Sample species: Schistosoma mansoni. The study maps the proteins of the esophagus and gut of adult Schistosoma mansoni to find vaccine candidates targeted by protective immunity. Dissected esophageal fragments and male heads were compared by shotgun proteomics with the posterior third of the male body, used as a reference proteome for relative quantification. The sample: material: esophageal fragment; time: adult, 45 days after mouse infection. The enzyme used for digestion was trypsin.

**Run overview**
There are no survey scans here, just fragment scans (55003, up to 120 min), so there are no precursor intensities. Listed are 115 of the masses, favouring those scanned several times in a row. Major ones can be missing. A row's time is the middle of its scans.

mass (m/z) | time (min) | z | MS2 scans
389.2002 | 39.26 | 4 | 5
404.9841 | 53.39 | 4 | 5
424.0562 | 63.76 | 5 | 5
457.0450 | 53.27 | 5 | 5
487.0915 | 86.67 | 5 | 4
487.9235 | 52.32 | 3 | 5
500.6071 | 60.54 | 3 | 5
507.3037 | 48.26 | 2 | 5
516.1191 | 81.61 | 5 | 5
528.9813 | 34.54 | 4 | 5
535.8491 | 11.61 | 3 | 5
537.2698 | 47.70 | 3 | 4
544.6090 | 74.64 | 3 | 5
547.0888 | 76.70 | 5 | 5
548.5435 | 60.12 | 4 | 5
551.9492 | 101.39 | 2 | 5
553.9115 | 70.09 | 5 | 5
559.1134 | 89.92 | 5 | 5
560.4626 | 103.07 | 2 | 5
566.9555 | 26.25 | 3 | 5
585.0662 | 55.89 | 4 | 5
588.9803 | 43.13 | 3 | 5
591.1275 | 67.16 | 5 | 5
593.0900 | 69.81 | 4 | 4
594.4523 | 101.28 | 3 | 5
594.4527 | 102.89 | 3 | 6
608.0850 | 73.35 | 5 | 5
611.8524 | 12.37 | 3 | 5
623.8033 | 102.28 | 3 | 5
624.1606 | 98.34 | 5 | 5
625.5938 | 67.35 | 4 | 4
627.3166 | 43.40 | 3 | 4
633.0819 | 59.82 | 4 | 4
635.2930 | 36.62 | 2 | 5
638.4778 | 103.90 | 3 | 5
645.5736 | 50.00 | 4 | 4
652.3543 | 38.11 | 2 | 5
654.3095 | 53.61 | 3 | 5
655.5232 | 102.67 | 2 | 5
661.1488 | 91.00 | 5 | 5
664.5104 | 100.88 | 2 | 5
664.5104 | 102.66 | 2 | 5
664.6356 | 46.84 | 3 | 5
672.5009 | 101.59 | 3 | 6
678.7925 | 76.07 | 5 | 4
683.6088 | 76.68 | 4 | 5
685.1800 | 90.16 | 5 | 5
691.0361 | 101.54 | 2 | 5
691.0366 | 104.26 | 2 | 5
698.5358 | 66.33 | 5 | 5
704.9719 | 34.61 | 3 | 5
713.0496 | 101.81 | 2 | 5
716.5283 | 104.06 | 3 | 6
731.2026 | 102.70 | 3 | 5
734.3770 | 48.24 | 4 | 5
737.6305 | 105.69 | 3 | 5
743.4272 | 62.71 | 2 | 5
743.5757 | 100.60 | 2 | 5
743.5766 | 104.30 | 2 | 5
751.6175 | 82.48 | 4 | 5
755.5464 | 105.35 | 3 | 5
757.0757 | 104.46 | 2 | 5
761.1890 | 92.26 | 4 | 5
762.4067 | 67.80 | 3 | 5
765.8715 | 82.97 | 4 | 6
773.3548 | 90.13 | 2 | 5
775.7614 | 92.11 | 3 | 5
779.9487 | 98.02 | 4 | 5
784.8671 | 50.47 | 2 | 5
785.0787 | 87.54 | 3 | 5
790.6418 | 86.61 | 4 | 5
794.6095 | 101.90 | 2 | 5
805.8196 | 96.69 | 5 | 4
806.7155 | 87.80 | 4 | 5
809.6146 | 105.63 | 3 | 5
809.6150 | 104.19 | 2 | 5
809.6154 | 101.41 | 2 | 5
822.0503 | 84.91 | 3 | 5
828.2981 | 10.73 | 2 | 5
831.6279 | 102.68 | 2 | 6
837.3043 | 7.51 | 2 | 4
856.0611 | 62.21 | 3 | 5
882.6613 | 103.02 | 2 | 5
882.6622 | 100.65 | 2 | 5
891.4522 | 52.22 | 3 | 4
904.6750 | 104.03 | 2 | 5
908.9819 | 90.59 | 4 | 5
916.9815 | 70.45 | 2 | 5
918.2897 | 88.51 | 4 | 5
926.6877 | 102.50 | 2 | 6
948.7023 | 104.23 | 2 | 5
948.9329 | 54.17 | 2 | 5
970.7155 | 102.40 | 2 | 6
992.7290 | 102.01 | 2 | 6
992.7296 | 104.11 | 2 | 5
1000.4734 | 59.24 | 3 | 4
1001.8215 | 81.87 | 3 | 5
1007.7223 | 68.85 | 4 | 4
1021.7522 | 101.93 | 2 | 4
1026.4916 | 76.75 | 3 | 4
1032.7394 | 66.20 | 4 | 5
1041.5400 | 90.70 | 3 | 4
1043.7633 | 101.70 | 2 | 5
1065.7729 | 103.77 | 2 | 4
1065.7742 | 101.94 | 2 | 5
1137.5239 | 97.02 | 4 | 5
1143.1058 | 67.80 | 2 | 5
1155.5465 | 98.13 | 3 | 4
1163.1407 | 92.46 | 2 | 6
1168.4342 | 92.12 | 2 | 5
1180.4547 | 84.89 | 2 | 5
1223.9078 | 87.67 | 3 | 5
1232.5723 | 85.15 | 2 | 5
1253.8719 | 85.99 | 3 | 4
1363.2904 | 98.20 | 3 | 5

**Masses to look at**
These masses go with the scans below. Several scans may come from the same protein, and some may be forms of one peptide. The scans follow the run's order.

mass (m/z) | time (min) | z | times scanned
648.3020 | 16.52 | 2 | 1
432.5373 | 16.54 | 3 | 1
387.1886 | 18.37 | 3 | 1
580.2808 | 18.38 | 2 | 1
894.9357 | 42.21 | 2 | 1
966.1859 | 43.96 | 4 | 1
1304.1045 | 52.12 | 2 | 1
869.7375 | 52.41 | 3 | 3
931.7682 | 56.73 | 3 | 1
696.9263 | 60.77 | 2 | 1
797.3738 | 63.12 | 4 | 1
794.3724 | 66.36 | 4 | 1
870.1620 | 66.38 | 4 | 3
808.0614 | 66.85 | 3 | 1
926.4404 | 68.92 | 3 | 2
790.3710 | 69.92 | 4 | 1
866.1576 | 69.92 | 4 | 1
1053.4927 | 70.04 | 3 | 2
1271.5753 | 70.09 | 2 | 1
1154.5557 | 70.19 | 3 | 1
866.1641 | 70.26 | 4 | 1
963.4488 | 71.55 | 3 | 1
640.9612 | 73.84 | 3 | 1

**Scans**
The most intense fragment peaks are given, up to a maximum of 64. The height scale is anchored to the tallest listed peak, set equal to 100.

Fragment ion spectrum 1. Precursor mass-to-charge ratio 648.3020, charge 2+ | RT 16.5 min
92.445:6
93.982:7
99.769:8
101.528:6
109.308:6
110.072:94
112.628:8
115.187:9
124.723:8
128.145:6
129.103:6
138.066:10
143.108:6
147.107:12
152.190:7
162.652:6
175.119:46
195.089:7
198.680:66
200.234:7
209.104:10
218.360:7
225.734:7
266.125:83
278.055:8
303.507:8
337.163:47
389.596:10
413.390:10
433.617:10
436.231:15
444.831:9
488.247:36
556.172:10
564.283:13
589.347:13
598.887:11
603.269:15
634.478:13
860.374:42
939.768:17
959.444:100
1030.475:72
Fragment assignments: y1 at 175.119, y4 at 488.247, y5 at 603.269, y7 at 860.374, y8 at 959.444, y9 at 1030.475, b3 at 266.125, b4 at 337.163, b5 at 436.231, int. GH at 195.089, int. HA at 209.104, imm H at 110.072
Best match: AGHAVQEDTPDR
Assignment confidence: very strong, 99%

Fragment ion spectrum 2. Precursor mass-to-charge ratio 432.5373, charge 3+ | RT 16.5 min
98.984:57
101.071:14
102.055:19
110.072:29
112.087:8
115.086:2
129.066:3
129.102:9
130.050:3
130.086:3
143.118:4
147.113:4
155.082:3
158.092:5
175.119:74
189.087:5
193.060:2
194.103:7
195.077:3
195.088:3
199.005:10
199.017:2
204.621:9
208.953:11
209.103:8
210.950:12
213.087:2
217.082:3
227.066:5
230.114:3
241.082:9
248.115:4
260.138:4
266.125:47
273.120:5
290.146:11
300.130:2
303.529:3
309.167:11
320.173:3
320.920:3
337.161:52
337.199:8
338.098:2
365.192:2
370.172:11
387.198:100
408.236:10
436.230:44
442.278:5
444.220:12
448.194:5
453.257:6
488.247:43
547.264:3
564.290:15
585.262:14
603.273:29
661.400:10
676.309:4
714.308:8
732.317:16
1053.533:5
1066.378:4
Same neutral mass as scan 1, at another charge and at about the same time. The peaks in common include that scan's b3, b4, b5, y1, y4 and y5.
Fragment assignments: y1 at 175.119, y2 at 290.146, y3 at 387.198, y3(2+) at 194.103, y4 at 488.247, y5 at 603.273, y6 at 732.317, b2 at 129.066, b3 at 266.125, b4 at 337.161, b5 at 436.230, b6 at 564.290, y1-NH3 at 158.092, y2-NH3 at 273.120, y3-NH3 at 370.172, y5-H2O at 585.262, y6-H2O at 714.308, b3-H2O at 248.115, b6-NH3 at 547.264, b7-NH3 at 676.309, a2 at 101.071, a4 at 309.167, a5 at 408.236, int. DT-CO at 189.087, int. GH at 195.088, int. HA at 209.103, int. PD at 213.087, int. DT at 217.082, int. GHAV at 365.192, imm E at 102.055, imm H at 110.072, imm R-NH3 at 112.087
Best match: AGHAVQEDTPDR
Assignment confidence: very strong, 99%

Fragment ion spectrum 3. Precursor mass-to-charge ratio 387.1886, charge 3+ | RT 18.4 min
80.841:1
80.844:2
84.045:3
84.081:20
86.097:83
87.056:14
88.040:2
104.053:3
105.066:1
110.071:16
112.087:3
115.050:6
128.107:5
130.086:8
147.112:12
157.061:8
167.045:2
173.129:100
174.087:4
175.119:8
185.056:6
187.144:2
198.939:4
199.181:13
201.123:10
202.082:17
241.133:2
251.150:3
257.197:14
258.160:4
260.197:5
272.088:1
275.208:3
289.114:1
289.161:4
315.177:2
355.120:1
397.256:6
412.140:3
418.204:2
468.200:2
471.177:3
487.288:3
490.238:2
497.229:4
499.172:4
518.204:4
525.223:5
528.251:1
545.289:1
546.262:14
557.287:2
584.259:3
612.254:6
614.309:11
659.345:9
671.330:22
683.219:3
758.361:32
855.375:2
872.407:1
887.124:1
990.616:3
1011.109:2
Fragment assignments: y1 at 147.112, y2 at 260.197, y3 at 397.256, y4 at 557.287, y5 at 614.309, y6 at 671.330, y7 at 758.361, y8 at 872.407, b2 at 201.123, y1-NH3 at 130.086, y8-NH3 at 855.375, a2 at 173.129, int. GG at 115.050, int. SN-CO at 174.087, int. SN at 202.082, int. HL at 251.150, int. SNS at 289.114, int. GC(+57.02)H at 355.120, int. GGC(+57.02)H at 412.140, int. GC(+57.02)HL at 468.200, imm K-NH3 at 84.081, imm L/I at 86.097, imm N at 87.056, imm H at 110.071
Best match: SLSNSGGC(+57.02)HLK
Assignment confidence: very strong, 99%

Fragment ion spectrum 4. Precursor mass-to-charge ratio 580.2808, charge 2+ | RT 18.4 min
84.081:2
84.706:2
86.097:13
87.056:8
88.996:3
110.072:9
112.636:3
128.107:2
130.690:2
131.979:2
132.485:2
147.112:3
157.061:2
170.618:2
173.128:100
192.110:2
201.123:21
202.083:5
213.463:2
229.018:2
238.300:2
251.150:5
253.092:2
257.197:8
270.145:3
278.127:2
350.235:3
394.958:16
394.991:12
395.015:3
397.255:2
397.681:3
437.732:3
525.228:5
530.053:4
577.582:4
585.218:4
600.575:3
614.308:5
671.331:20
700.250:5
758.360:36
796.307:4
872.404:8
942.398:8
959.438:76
The same neutral mass as scan 3, at another charge and at about the same time. Shared peaks include scan 3's b2, y1, y3, y5, y6, y7 and y8.
Fragment assignments: y1 at 147.112, y3 at 397.255, y5 at 614.308, y6 at 671.331, y7 at 758.360, y8 at 872.404, y9 at 959.438, b2 at 201.123, b3-H2O at 270.145, a2 at 173.128, int. SN at 202.083, int. HL at 251.150, imm K-NH3 at 84.081, imm L/I at 86.097, imm N at 87.056, imm H at 110.072
Best match: SLSNSGGC(+57.02)HLK
Assignment confidence: very strong, 99%

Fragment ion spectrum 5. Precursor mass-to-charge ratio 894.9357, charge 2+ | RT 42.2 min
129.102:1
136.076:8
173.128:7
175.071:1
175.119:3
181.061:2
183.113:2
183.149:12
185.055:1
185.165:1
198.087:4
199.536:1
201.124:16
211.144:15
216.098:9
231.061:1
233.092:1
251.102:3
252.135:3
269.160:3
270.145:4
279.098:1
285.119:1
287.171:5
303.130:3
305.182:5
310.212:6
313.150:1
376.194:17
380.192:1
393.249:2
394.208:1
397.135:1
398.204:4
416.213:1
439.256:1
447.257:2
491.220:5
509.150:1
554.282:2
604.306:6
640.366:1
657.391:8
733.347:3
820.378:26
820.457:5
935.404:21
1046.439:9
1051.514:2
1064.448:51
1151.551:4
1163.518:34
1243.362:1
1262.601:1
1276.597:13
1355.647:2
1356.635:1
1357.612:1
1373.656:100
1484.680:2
Fragment assignments: y1 at 175.119, y3 at 376.194, y4 at 491.220, y5 at 604.306, y6 at 733.347, y7 at 820.378, y8 at 935.404, y9 at 1064.448, y10 at 1163.518, y11 at 1276.597, y12 at 1373.656, b2 at 201.124, b4 at 416.213, y9-H2O at 1046.439, y12-H2O at 1355.647, y12-NH3 at 1356.635, y13-NH3 at 1484.680, b2-H2O at 183.113, b3-H2O at 270.145, b4-H2O at 398.204, a2 at 173.128, int. SS at 175.071, int. PL-CO at 183.149, int. SQ-H2O at 198.087, int. PL at 211.144, int. SQ at 216.098, int. SSQ-H2O at 285.119, int. SSQ at 303.130, int. PLV at 310.212, int. SQP at 313.150, int. PLVE at 439.256, int. PLVED at 554.282
Best match: LSSQPLVEDSEIDNSR
Assignment confidence: very strong, 99%
Looks chimeric with: YDDDQTDDYPINSVK, 2+, precursor 894.38. Ions: b2 at 279.098, y4 at 447.257, b4 at 509.150, y6 at 657.391, y7 at 820.457, y10 at 1151.551

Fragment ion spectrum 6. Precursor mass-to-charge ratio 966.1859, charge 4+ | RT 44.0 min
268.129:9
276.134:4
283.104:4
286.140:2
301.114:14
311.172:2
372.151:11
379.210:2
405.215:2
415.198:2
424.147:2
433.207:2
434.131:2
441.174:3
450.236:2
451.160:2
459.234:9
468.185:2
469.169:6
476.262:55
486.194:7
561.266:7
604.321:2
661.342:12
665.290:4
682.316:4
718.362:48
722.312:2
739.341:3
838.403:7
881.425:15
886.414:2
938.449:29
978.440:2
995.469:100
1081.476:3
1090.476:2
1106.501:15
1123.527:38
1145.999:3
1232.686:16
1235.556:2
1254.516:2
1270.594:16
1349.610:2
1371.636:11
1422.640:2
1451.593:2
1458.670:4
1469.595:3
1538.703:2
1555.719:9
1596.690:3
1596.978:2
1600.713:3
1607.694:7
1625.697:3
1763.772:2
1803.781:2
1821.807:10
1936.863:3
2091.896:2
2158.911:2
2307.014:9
Fragment assignments: y3 at 379.210, y4 at 476.262, y5 at 604.321, y6 at 661.342, y7 at 718.362, y8 at 881.425, y9 at 938.449, y10 at 995.469, y11 at 1123.527, y12 at 1270.594, y13 at 1371.636, y14 at 1458.670, y15 at 1555.719, b3 at 301.114, b4 at 372.151, b5 at 486.194, b7 at 682.316, b8 at 739.341, b9 at 838.403, b16 at 1600.713, b17 at 1763.772, b21 at 2091.896, b23 at 2307.014, y4-NH3 at 459.234, y10-NH3 at 978.440, y11-NH3 at 1106.501, y15-NH3 at 1538.703, b3-H2O at 283.104, b5-H2O at 468.185, b5-NH3 at 469.169, b7-NH3 at 665.290, b8-NH3 at 722.312, int. PST-H2O at 268.129, int. FQ at 276.134, int. PST at 286.140, int. NPV at 311.172, int. PSTF at 433.207, int. PSTFQ at 561.266
Best match: DGQANPVGVGSDHHTQYAAGESQPSTFQGGYGGQPGFR
Assignment confidence: very strong, 99%

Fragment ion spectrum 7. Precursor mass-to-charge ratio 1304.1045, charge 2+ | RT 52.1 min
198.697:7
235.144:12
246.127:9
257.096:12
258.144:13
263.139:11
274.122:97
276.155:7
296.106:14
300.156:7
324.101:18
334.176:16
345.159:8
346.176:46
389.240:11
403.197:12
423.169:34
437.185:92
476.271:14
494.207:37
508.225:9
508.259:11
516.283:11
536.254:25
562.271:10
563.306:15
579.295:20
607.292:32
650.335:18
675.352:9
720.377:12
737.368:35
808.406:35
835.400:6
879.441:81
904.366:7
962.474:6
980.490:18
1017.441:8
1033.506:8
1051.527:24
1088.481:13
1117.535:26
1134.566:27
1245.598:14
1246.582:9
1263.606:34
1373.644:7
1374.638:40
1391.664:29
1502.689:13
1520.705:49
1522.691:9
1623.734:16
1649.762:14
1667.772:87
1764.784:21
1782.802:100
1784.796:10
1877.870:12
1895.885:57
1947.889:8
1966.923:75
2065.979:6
Fragment assignments: y4 at 476.271, y8 at 808.406, y9 at 879.441, y11 at 1051.527, b2 at 274.122, b3 at 437.185, b4 at 536.254, b5 at 607.292, b6 at 720.377, b7 at 835.400, a2 at 246.127, a4 at 508.259, a5 at 579.295, int. ALD at 300.156, int. YVA at 334.176, int. C(+57.02)YV at 423.169, int. C(+57.02)YVA at 494.207
Best match: LC(+57.02)YVALDFEQEMGTAASSSALEKS
Assignment confidence: strong, 85%

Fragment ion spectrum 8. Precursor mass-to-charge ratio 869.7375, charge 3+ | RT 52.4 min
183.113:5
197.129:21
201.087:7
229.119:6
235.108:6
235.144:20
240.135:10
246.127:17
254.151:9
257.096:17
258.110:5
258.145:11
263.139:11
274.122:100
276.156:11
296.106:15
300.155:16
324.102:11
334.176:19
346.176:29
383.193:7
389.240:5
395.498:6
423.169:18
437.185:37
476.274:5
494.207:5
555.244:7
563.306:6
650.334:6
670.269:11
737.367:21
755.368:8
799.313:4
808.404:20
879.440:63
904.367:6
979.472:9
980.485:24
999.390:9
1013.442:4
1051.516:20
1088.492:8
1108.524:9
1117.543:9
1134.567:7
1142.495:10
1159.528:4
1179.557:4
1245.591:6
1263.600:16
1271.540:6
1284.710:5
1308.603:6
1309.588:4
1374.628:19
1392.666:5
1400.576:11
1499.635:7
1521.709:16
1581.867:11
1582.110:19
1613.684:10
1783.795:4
The same neutral mass as scan 7, at another charge and at about the same time. The peaks in common include scan 7's b2, b3, y4, y8, y9 and y11.
Fragment assignments: y4 at 476.274, y8 at 808.404, y9 at 879.440, y11 at 1051.516, b2 at 274.122, b3 at 437.185, a2 at 246.127, int. ALD at 300.155, int. YVA at 334.176, int. C(+57.02)YV at 423.169, int. C(+57.02)YVA at 494.207
Best match: LC(+57.02)YVALDFEQEMGTAASSSALEKS
Assignment confidence: strong, 90%

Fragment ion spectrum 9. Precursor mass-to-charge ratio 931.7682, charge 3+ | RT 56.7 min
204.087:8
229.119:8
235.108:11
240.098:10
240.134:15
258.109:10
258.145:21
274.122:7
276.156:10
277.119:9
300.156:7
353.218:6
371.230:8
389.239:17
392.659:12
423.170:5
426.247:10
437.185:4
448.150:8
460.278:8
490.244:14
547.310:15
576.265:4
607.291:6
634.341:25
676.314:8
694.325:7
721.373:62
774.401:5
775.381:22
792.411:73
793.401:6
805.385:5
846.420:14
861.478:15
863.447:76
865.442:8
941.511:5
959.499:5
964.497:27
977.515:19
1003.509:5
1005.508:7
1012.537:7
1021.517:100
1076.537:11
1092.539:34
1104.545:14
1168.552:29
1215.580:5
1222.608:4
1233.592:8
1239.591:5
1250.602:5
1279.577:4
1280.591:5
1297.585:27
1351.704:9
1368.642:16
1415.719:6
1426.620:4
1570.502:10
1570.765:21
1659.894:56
Fragment assignments: y2 at 276.156, y3 at 389.239, y4 at 460.278, y5 at 547.310, y6 at 634.341, y7 at 721.373, y8 at 792.411, y9 at 863.447, y10 at 964.497, y11 at 1021.517, y12 at 1168.552, y13 at 1297.585, b2 at 258.145, b3 at 371.230, b5 at 694.325, b8 at 977.515, b9 at 1092.539, b11 at 1368.642, y8-H2O at 774.401, y11-H2O at 1003.509, y12-NH3(2+) at 576.265, y13-CH4SO at 1233.592, y13-H2O at 1279.577, b2-H2O at 240.134, b3-H2O at 353.218, b5-H2O at 676.314, b6-H2O at 775.381, b7-H2O at 846.420, b8-H2O at 959.499, int. LD at 229.119, int. EQ-H2O at 240.098, int. EQ at 258.109, int. LC(+57.02) at 274.122, int. FE at 277.119, int. ALD at 300.156, int. C(+57.02)YV at 423.170, int. LC(+57.02)Y at 437.185, y13-H2O+i at 1280.591
Best match: EKLC(+57.02)YVALDFEQEM(+15.99)GTAASSSALEK
Assignment confidence: very strong, 99%
Looks chimeric with: AM(+15.99)NDPEIASILSDPAM(+15.99)R, 2+, precursor 931.94. Ions: b4 at 448.150, y4 at 490.244, y7 at 805.385, y9 at 1005.508, y10 at 1076.537, y13 at 1415.719

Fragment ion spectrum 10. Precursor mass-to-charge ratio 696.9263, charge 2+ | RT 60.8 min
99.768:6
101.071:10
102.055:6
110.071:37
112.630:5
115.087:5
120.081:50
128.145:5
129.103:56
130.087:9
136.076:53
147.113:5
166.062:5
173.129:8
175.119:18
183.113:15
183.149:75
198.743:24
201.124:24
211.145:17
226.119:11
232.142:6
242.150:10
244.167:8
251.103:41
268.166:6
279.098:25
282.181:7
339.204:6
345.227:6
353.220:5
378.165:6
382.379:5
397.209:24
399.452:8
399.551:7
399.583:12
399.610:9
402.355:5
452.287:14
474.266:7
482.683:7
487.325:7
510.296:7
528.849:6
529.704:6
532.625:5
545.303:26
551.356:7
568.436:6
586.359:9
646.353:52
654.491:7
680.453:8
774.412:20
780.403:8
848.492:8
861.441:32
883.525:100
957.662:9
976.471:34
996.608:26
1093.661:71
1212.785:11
Fragment assignments: y1 at 147.113, y4 at 487.325, y8 at 883.525, y9 at 996.608, y10 at 1093.661, b2 at 201.124, y1-H2O at 129.103, y1-NH3 at 130.087, b2-H2O at 183.113, b3-H2O at 282.181, a2 at 173.129, int. PIG at 268.166, int. PIGE at 397.209, int. PILQ at 452.287, int. PILQV at 551.356, imm Q at 101.071, imm E at 102.055
Best match: LSVPIGEPILQVK
Assignment confidence: very strong, 99%

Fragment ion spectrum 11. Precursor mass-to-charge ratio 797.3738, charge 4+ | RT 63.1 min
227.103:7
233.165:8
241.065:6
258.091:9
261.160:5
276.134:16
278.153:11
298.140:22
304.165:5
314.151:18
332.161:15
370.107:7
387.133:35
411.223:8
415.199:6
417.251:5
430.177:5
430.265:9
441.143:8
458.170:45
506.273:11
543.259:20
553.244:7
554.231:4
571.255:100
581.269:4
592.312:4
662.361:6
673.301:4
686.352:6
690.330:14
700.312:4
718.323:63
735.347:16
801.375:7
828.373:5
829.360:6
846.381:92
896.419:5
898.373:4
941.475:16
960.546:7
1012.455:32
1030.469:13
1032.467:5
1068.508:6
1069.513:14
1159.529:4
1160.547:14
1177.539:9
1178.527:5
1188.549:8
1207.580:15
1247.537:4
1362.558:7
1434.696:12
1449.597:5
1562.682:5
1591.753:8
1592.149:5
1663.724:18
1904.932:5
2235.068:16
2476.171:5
Fragment assignments: y2 at 278.153, y5 at 592.312, b2 at 258.091, b3 at 387.133, b4 at 458.170, b5 at 571.255, b6 at 718.323, b7 at 846.381, b9 at 1030.469, b10 at 1177.539, y9-H2O at 1068.508, b5-H2O at 553.244, b6-H2O at 700.312, b7-H2O at 828.373, b7-NH3 at 829.360, b9-H2O at 1012.455, b10-H2O at 1159.529, a4 at 430.177, a5 at 543.259, a6 at 690.330, int. PE at 227.103, int. LF-CO at 233.165, int. LF at 261.160, int. FQ at 276.134, int. PEA at 298.140, int. PSF-H2O at 314.151, int. PSF at 332.161, int. PEAL at 411.223, int. PEALFQ at 686.352
Best match: C(+57.02)PEALFQPSFLGMEAS(+27.99)GIHETTYNSIMK
Assignment confidence: very weak, 30%
Competing matches: C(+57.02)PEALFQPSFLGMEASGIHETTYNS(+27.99)IMK, very weak, 5%
Localization is not certain.

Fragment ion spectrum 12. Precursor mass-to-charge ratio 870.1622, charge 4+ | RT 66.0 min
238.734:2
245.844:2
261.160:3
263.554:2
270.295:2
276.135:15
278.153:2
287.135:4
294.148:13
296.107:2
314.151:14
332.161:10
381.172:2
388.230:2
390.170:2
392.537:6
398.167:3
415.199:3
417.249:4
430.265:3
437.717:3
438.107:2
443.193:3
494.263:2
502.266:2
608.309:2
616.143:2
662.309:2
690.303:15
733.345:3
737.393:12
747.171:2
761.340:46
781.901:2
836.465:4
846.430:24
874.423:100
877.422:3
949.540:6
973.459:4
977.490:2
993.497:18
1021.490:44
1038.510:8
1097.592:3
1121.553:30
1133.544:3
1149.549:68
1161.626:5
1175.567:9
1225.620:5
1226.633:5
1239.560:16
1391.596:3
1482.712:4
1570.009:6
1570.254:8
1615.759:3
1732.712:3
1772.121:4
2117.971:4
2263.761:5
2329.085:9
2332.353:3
Fragment assignments: y2 at 294.148, y4 at 494.263, y5 at 608.309, y8 at 973.459, y10 at 1239.560, y21 at 2329.085, b5 at 690.303, b6 at 761.340, b6(2+) at 381.172, b7 at 874.423, b7(2+) at 437.717, b8 at 1021.490, b9 at 1149.549, y2-H2O at 276.135, y4-CH4SO at 430.265, y9-CH4SO at 1038.510, y10-CH4SO at 1175.567, a5 at 662.309, a6 at 733.345, a7 at 846.430, a8 at 993.497, a9 at 1121.553, int. LF at 261.160, int. PSF-H2O at 314.151, int. PSF at 332.161, int. PSFLG at 502.266
Best match: FRC(+57.02)PEALFQPSFLGMEASGIHETTYNSIM(+15.99)K
Assignment confidence: strong, 90%

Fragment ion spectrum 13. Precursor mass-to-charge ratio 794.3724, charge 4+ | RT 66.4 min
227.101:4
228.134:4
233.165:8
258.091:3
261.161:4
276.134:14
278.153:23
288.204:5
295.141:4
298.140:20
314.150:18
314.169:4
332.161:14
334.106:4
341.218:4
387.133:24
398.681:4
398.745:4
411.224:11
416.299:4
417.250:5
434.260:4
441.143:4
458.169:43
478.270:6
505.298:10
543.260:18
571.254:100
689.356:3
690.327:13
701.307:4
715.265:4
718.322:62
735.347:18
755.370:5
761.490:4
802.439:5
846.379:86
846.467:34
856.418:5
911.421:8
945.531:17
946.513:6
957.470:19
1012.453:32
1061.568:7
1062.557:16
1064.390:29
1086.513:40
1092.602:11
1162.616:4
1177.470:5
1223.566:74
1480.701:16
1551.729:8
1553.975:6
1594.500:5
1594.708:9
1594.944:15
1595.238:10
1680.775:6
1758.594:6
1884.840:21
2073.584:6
Compared with scan 12, the neutral mass is about 303.16 Da lighter. Shifted by that mass: that scan's b5 to 387.133 (b3 here), b6 to 458.169 (b4 here), b7 to 571.254 (b5 here), b8 to 718.322 (b6 here), b9 to 846.379 (b7 here).
Fragment assignments: y2 at 278.153, y4 at 478.270, y6 at 755.370, y7 at 856.418, y8 at 957.470, y9 at 1086.513, y10 at 1223.566, y13 at 1480.701, y14 at 1551.729, y15 at 1680.775, y17 at 1884.840, b2 at 258.091, b3 at 387.133, b4 at 458.169, b5 at 571.254, b6 at 718.322, b7 at 846.379, b9-H2O at 1012.453, a5 at 543.260, a6 at 690.327, int. PE at 227.101, int. LF-CO at 233.165, int. LF at 261.161, int. FQ at 276.134, int. PEA at 298.140, int. PSF-H2O at 314.150, int. EAL at 314.169, int. PSF at 332.161, int. GM(+15.99)E at 334.106, int. PEAL at 411.224
Best match: C(+57.02)PEALFQPSFLGM(+15.99)EASGIHETTYNSIMK
Assignment confidence: very strong, 99%

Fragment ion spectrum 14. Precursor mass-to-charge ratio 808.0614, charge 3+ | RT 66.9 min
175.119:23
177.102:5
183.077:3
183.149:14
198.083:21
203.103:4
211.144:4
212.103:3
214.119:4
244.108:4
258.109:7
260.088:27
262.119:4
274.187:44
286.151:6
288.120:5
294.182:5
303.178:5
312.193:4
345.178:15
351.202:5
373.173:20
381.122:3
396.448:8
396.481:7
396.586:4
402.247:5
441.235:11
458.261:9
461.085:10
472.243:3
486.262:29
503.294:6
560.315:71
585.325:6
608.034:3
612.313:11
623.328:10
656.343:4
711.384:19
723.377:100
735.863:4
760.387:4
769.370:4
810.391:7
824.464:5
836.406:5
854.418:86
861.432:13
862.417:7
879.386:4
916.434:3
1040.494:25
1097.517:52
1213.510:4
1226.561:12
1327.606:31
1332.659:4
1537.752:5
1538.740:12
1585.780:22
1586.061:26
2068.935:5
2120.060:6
Fragment assignments: y1 at 175.119, y2 at 303.178, y3 at 402.247, y4 at 503.294, y5 at 560.315, y6 at 723.377, y7 at 854.418, y8 at 1040.494, y9 at 1097.517, y10 at 1226.561, y11 at 1327.606, y13 at 1537.752, y13(2+) at 769.370, y15(2+) at 862.417, b3 at 260.088, b4 at 373.173, b5 at 486.262, b6 at 585.325, y2-NH3 at 286.151, y7-H2O at 836.406, a4 at 345.178, a5 at 458.261, int. PI-CO at 183.149, int. PI at 211.144, int. VN at 214.119, int. GW at 244.108, int. TEG at 288.120, int. PIT-H2O at 294.182, int. PIT at 312.193, int. EPIT at 441.235
Best match: SGDIIVNGEPITEGWMYGTVQR
Assignment confidence: very strong, 99%
Looks chimeric with: EAGFPPGVFNVIC(+57.02)GYGETTGEALTHHPDVR, 4+, precursor 807.64. Ions: b3 at 258.109, y2 at 274.187, y5 at 623.328, y6 at 760.387, y7 at 861.432, y12 at 1332.659

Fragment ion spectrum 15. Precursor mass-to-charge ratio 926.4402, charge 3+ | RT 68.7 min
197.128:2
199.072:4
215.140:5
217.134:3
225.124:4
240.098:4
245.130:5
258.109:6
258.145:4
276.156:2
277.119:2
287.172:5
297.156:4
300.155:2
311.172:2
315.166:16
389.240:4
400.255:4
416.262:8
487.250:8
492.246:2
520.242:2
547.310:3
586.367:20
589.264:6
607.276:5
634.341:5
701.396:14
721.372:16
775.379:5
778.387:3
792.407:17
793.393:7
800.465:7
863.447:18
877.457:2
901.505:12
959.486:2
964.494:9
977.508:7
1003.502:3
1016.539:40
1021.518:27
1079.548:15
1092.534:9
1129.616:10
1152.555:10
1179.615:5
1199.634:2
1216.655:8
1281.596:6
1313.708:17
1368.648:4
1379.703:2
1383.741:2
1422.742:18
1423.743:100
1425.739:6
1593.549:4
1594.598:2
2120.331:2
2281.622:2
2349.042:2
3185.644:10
Against scan 9, this peptide measures about 15.98 Da lighter. Recurring here: scan 9's y3, y5, y6, y7, y8, y9, y10 and y11. Shifted by that mass: that scan's y12 to 1152.555, y13 to 1281.596.
Fragment assignments: y2 at 276.156, y3 at 389.240, y5 at 547.310, y6 at 634.341, y7 at 721.372, y8 at 792.407, y9 at 863.447, y10 at 964.494, y11 at 1021.518, y12 at 1152.555, y13 at 1281.596, b2 at 258.145, b6 at 793.393, b8 at 977.508, b9 at 1092.534, b11 at 1368.648, y11-H2O at 1003.502, b6-H2O at 775.379, int. ALD at 300.155
Best match: EKLC(+57.02)YVALDFEQEMGTAASSSALEK
Assignment confidence: very strong, 99%
Looks chimeric with: SVGAIPFVTTVTTQLC(+57.02)R, 2+, precursor 925.50. Ions: b4 at 315.166, y6 at 778.387, y7 at 877.457, y9 at 1079.548, y12 at 1422.742

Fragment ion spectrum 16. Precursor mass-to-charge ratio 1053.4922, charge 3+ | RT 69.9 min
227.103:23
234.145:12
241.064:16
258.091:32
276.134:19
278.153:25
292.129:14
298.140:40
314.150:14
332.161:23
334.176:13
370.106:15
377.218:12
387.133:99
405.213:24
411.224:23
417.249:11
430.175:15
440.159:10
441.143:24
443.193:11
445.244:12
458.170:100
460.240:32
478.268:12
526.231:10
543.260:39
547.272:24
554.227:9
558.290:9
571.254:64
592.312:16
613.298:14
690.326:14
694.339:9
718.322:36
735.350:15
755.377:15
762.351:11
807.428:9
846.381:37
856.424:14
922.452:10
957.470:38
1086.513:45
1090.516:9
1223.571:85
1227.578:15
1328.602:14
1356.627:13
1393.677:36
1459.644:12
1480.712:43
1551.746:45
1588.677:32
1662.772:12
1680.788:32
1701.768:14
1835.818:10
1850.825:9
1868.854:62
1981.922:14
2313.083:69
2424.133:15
Compared with scan 13, the neutral mass is about 16.01 Da lighter. Recurring here: scan 13's y6, y7, y8, y9, y10, y13, y14 and y15. Moved by the same mass: that scan's y17 to 1868.854.
Fragment assignments: y2 at 278.153, y4 at 478.268, y5 at 592.312, y6 at 755.377, y7 at 856.424, y8 at 957.470, y9 at 1086.513, y10 at 1223.571, y12 at 1393.677, y13 at 1480.712, y14 at 1551.746, y15 at 1680.788, y17 at 1868.854, y18 at 1981.922, y21 at 2313.083, b2 at 258.091, b3 at 387.133, b4 at 458.170, b5 at 571.254, b6 at 718.322, b7 at 846.381, y15-H2O at 1662.772, y17-H2O at 1850.825, y22-NH3 at 2424.133, b4-H2O at 440.159, a4 at 430.175, a5 at 543.260, a6 at 690.326, int. PE at 227.103, int. FQ at 276.134, int. PEA at 298.140, int. PSF-H2O at 314.150, int. PSF at 332.161, int. SFLG at 405.213, int. PEAL at 411.224, int. PSFL at 445.244, int. PEALF at 558.290
Best match: C(+57.02)PEALFQPSFLGMEASGIHETTYNSIMK
Assignment confidence: very strong, 99%

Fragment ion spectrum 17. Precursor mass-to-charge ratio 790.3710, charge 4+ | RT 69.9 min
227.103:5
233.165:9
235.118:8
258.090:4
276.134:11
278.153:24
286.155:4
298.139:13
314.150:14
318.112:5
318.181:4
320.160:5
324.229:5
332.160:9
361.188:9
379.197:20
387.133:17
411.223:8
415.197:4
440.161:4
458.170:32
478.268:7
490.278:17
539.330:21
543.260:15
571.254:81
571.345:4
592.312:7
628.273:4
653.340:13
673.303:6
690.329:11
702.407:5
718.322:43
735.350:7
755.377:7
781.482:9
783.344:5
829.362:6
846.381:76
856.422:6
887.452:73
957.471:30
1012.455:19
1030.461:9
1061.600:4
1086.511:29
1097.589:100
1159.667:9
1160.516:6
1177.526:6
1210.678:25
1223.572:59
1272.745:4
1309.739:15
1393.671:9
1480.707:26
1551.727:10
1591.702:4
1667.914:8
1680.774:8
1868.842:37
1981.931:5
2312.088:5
The same neutral mass as scan 16, in a different charge state and at about the same time. The peaks in common include that scan's y8, y9, y10, y12, y13, y15, y17 and y18.
Fragment assignments: y2 at 278.153, y4 at 478.268, y5 at 592.312, y6 at 755.377, y7 at 856.422, y8 at 957.471, y9 at 1086.511, y10 at 1223.572, y12 at 1393.671, y13 at 1480.707, y15 at 1680.774, y17 at 1868.842, y18 at 1981.931, b2 at 258.090, b3 at 387.133, b4 at 458.170, b5 at 571.254, b6 at 718.322, b7 at 846.381, b9 at 1030.461, b10 at 1177.526, b4-H2O at 440.161, b9-H2O at 1012.455, b10-NH3 at 1160.516, a5 at 543.260, a6 at 690.329, int. PE at 227.103, int. FQ at 276.134, int. PEA at 298.139, int. PSF-H2O at 314.150, int. GME at 318.112, int. FLG at 318.181, int. PSF at 332.160, int. PEAL at 411.223
Best match: C(+57.02)PEALFQPSFLGMEASGIHETTYNSIMK
Assignment confidence: very strong, 99%
Looks chimeric with: SKYPLITGSLVLPIPHYPAFR, 3+, precursor 790.45. Ions: b3 at 379.197, y4 at 490.278, y5 at 653.340, y7 at 887.452, y9 at 1097.589, b11 at 1159.667, y10 at 1210.678, y11 at 1309.739, y15 at 1667.914

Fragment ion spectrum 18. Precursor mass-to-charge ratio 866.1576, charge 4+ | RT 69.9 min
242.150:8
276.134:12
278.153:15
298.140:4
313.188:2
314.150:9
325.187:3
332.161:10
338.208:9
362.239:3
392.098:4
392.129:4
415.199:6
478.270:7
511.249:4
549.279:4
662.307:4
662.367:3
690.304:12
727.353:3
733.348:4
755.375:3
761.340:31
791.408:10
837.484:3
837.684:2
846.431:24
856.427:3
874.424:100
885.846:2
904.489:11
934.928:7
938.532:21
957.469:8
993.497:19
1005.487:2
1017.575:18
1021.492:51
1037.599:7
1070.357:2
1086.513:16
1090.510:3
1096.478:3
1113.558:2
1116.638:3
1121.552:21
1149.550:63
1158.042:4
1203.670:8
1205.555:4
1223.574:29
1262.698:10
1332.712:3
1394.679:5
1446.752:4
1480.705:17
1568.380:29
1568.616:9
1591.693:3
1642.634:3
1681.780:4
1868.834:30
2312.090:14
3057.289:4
Relative to scan 12, this peptide measures about 16.02 Da lighter. The peaks in common include scan 12's b5, b6, b7, b8 and b9.
Fragment assignments: y2 at 278.153, y4 at 478.270, y6 at 755.375, y7 at 856.427, y8 at 957.469, y9 at 1086.513, y10 at 1223.574, y17(2+) at 934.928, b5 at 690.304, b6 at 761.340, b7 at 874.424, b8 at 1021.492, b8(2+) at 511.249, b9 at 1149.550, b12 at 1480.705, y10-H2O at 1205.555, a5 at 662.307, a6 at 733.348, a7 at 846.431, a8 at 993.497, a9 at 1121.552, int. FQ at 276.134, int. PEA at 298.140, int. PSF-H2O at 314.150, int. PSF at 332.161
Best match: FRC(+57.02)PEALFQPSFLGMEASGIHETTYNSIMK
Assignment confidence: strong, 90%
Looks chimeric with: GAGTNESVLIEILC(+57.02)TR, 2+, precursor 866.95. Ions: y4 at 549.279, y5 at 662.367, y6 at 791.408, y7 at 904.489, y8 at 1017.575, y9 at 1116.638, y10 at 1203.670, y11 at 1332.712, y12 at 1446.752

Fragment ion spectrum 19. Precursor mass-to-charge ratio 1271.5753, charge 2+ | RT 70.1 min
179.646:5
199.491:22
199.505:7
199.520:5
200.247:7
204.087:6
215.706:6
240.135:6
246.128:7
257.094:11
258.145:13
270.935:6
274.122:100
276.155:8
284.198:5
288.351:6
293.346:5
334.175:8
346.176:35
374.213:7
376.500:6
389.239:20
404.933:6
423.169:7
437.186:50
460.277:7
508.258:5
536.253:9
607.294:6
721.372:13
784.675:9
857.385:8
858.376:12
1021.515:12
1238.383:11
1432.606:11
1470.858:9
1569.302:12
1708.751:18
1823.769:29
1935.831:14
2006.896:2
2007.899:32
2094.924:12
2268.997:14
Fragment assignments: y2 at 276.155, y3 at 389.239, y4 at 460.277, y7 at 721.372, y11 at 1021.515, y19 at 2006.896, b2 at 274.122, b3 at 437.186, b4 at 536.253, b5 at 607.294, b7 at 857.385, y2-H2O at 258.145, a2 at 246.128, a4 at 508.258, int. VAL at 284.198, int. YVA at 334.175, int. C(+57.02)YV at 423.169
Best match: LC(+57.02)YVALDFEQEMGTAASSSALEK, carrying a sodium ion in place of a proton (+21.982 Da) at an undetermined site
Assignment confidence: weak, 40%

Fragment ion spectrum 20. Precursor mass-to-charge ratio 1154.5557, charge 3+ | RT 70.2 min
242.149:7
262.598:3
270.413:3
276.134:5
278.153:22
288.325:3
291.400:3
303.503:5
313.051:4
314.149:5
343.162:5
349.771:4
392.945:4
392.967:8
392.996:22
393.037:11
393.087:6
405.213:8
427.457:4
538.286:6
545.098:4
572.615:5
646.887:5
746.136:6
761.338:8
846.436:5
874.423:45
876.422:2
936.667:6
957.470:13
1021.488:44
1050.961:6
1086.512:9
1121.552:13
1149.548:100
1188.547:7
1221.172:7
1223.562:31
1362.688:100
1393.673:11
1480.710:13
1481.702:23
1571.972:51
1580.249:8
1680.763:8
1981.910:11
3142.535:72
Same neutral mass as scan 18, in a different charge state and at about the same time. Recurring here: that scan's b7, b8, b9, b12, y2, y8, y9 and y10.
Fragment assignments: y2 at 278.153, y8 at 957.470, y9 at 1086.512, y10 at 1223.562, y12 at 1393.673, y15 at 1680.763, b6 at 761.338, b7 at 874.423, b8 at 1021.488, b9 at 1149.548, b12 at 1480.710, b17 at 1981.910, b21(2+) at 1188.547, a9 at 1121.552, int. FQ at 276.134, int. SFLG at 405.213, b12+i at 1481.702
Best match: FRC(+57.02)PEALFQPSFLGMEASGIHETTYNSIMK
Assignment confidence: strong, 90%

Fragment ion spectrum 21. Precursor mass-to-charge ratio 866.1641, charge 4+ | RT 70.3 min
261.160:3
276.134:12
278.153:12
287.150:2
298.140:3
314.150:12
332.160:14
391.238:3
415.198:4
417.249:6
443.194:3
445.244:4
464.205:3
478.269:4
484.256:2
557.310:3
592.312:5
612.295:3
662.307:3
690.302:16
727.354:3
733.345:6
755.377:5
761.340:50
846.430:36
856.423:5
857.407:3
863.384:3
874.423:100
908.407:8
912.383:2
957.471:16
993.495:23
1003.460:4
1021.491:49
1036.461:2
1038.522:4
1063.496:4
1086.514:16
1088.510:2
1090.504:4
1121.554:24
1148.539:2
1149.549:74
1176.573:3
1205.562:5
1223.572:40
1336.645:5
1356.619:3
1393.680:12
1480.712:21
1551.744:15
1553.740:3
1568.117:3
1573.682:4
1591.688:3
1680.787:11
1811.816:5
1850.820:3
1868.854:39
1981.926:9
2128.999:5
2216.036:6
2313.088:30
Same neutral mass as scan 20, at another charge and at about the same time. Shared peaks include that scan's b12, b17, y2, y8, y9, y10, y12 and y15.
Fragment assignments: y2 at 278.153, y3 at 391.238, y4 at 478.269, y5 at 592.312, y6 at 755.377, y7 at 856.423, y8 at 957.471, y9 at 1086.514, y10 at 1223.572, y10(2+) at 612.295, y11 at 1336.645, y12 at 1393.680, y14 at 1551.744, y15 at 1680.787, y16 at 1811.816, y17 at 1868.854, y19 at 2128.999, y20 at 2216.036, y21 at 2313.088, b3 at 464.205, b5 at 690.302, b6 at 761.340, b7 at 874.423, b8 at 1021.491, b9 at 1149.549, b12 at 1480.712, b17 at 1981.926, b19(2+) at 1063.496, y10-H2O at 1205.562, y21-NH3(2+) at 1148.539, b2-NH3 at 287.150, a5 at 662.307, a6 at 733.345, a7 at 846.430, a8 at 993.495, a9 at 1121.554, int. LF at 261.160, int. FQ at 276.134, int. PEA at 298.140, int. PSF-H2O at 314.150, int. PSF at 332.160, int. PSFL at 445.244
Best match: FRC(+57.02)PEALFQPSFLGMEASGIHETTYNSIMK
Assignment confidence: very strong, 99%

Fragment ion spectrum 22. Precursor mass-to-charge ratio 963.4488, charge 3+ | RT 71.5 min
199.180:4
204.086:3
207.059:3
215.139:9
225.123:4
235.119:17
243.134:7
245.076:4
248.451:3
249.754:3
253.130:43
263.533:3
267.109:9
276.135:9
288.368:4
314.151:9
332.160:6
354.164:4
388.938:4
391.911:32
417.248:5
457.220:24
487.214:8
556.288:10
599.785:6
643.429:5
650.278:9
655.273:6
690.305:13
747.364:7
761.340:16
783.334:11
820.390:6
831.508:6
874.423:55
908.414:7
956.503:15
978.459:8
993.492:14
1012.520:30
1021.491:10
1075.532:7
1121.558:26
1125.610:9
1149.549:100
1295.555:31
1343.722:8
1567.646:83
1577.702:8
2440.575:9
Compared with scan 18, this peptide measures about 573.28 Da lighter. Recurring here: scan 18's b5, b6, b7, b8 and b9.
Fragment assignments: y5 at 650.278, y7 at 820.390, y9 at 978.459, y12 at 1295.555, b5 at 690.305, b6 at 761.340, b7 at 874.423, b8 at 1021.491, b9 at 1149.549, a8 at 993.492, a9 at 1121.558, int. PSF-H2O at 314.151, int. PSF at 332.160
Best match: FRC(+57.02)PEALFQPSFLGMEASGIHETTY
Assignment confidence: strong, 90%

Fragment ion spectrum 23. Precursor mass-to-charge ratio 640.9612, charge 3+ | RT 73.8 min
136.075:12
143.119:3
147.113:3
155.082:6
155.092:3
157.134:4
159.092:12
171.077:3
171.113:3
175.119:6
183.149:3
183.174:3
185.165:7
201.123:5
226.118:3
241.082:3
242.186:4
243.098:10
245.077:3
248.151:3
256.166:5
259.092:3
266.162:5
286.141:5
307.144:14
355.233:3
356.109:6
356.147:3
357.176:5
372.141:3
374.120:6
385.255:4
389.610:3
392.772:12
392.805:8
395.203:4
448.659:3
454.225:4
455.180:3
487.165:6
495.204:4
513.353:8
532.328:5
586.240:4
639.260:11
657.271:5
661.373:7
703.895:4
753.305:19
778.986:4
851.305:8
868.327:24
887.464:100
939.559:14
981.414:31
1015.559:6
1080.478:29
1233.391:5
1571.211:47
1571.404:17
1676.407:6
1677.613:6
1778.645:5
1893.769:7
Fragment assignments: y1 at 147.113, y2 at 307.144, y4 at 495.204, y6 at 639.260, y7 at 753.305, y8 at 868.327, y9 at 981.414, y10 at 1080.478, b2 at 243.098, b3 at 372.141, b4 at 487.165, b5 at 586.240, b6 at 657.271, y8-NH3 at 851.305, int. AAL at 256.166, int. DVA at 286.141, int. VAAL at 355.233, int. EED-H2O at 356.109, int. DVAA at 357.176, int. EED at 374.120
Best match: (+42.01)-AEEDVAALVIDNGSGMC(+57.02)K
Assignment confidence: very strong, 99%
Looks chimeric with: HKELIALLHDGETAEDLSTLKPEELLMR, 5+, precursor 641.14. Ions: y1 at 175.119, b2 at 266.162, b3 at 395.203, y4 at 532.328, y5 at 661.373, y7 at 887.464, y8 at 1015.559

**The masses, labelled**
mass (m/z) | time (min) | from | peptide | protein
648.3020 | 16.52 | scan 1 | AGHAVQEDTPDR | Protein phosphatase methylesterase 1 (A0A3Q0KVG9)
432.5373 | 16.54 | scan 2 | AGHAVQEDTPDR | Protein phosphatase methylesterase 1 (A0A3Q0KVG9)
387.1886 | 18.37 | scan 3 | SLSNSGGC(+57.02)HLK | Putative nebulin (A0A5K4ESH2)
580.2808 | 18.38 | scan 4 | SLSNSGGC(+57.02)HLK | Putative nebulin (A0A5K4ESH2)
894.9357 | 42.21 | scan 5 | LSSQPLVEDSEIDNSR | Protein phosphatase methylesterase 1 (A0A3Q0KVG9)
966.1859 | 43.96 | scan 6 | DGQANPVGVGSDHHTQYAAGESQPSTFQGGYGGQPGFR | Calcium channel flower (A0A3Q0KIV7)
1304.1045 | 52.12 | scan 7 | LC(+57.02)YVALDFEQEMGTAASSSALEKS | Actin-1 (P53470)
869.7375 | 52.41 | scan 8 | LC(+57.02)YVALDFEQEMGTAASSSALEKS | Actin-1 (P53470)
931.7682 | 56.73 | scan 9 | EKLC(+57.02)YVALDFEQEM(+15.99)GTAASSSALEK | Actin-1 (P53470)
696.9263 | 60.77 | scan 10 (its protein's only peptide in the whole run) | LSVPIGEPILQVK | Helicase SKI2W (A0A5K4F9W0) (rests on one peptide)
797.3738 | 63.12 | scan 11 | C(+57.02)PEALFQPSFLGMEAS(+27.99)GIHETTYNSIMK (only a guess) | Actin-1 (P53470), if the peptide is right
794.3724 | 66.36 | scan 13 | C(+57.02)PEALFQPSFLGM(+15.99)EASGIHETTYNSIMK | Actin-1 (P53470)
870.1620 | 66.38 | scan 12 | FRC(+57.02)PEALFQPSFLGMEASGIHETTYNSIM(+15.99)K | Actin-1 (P53470)
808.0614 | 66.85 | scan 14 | SGDIIVNGEPITEGWMYGTVQR | Putative nebulin (A0A5K4ESH2)
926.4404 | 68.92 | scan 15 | EKLC(+57.02)YVALDFEQEMGTAASSSALEK | Actin-1 (P53470)
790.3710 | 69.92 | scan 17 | C(+57.02)PEALFQPSFLGMEASGIHETTYNSIMK | Actin-1 (P53470)
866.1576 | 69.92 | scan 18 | FRC(+57.02)PEALFQPSFLGMEASGIHETTYNSIMK | Actin-1 (P53470)
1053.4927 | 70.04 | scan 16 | C(+57.02)PEALFQPSFLGMEASGIHETTYNSIMK | Actin-1 (P53470)
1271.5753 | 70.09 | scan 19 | LC(+57.02)YVALDFEQEMGTAASSSALEK and a sodium ion in place of a proton (+21.982 Da), position not fixed by the fragments (only a guess) | Actin-1 (P53470), if the peptide is right
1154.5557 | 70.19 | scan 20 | FRC(+57.02)PEALFQPSFLGMEASGIHETTYNSIMK | Actin-1 (P53470)
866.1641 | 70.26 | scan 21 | FRC(+57.02)PEALFQPSFLGMEASGIHETTYNSIMK | Actin-1 (P53470)
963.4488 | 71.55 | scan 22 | FRC(+57.02)PEALFQPSFLGMEASGIHETTY | Actin-1 (P53470)
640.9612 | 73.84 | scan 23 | (+42.01)-AEEDVAALVIDNGSGMC(+57.02)K | Actin-1 (P53470)

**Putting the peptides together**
- Scans 1, 2 and 5: 2 peptides of Protein phosphatase methylesterase 1 (A0A3Q0KVG9). These scans cover residues 261-276 and 422-433 of its 454 residues.
- Scans 3, 4 and 14: 2 peptides of Putative nebulin (A0A5K4ESH2). These scans cover residues 183-193 and 295-316 of its 332 residues.
- Scans 7, 8, 9, 12, 13, 15, 16, 17, 18, 20, 21, 22 and 23: 6 peptides of Actin-1 (P53470). These scans cover residues 2-19, 215-240 and 256-285 of its 376 residues. Scans 11 and 19 may belong here too.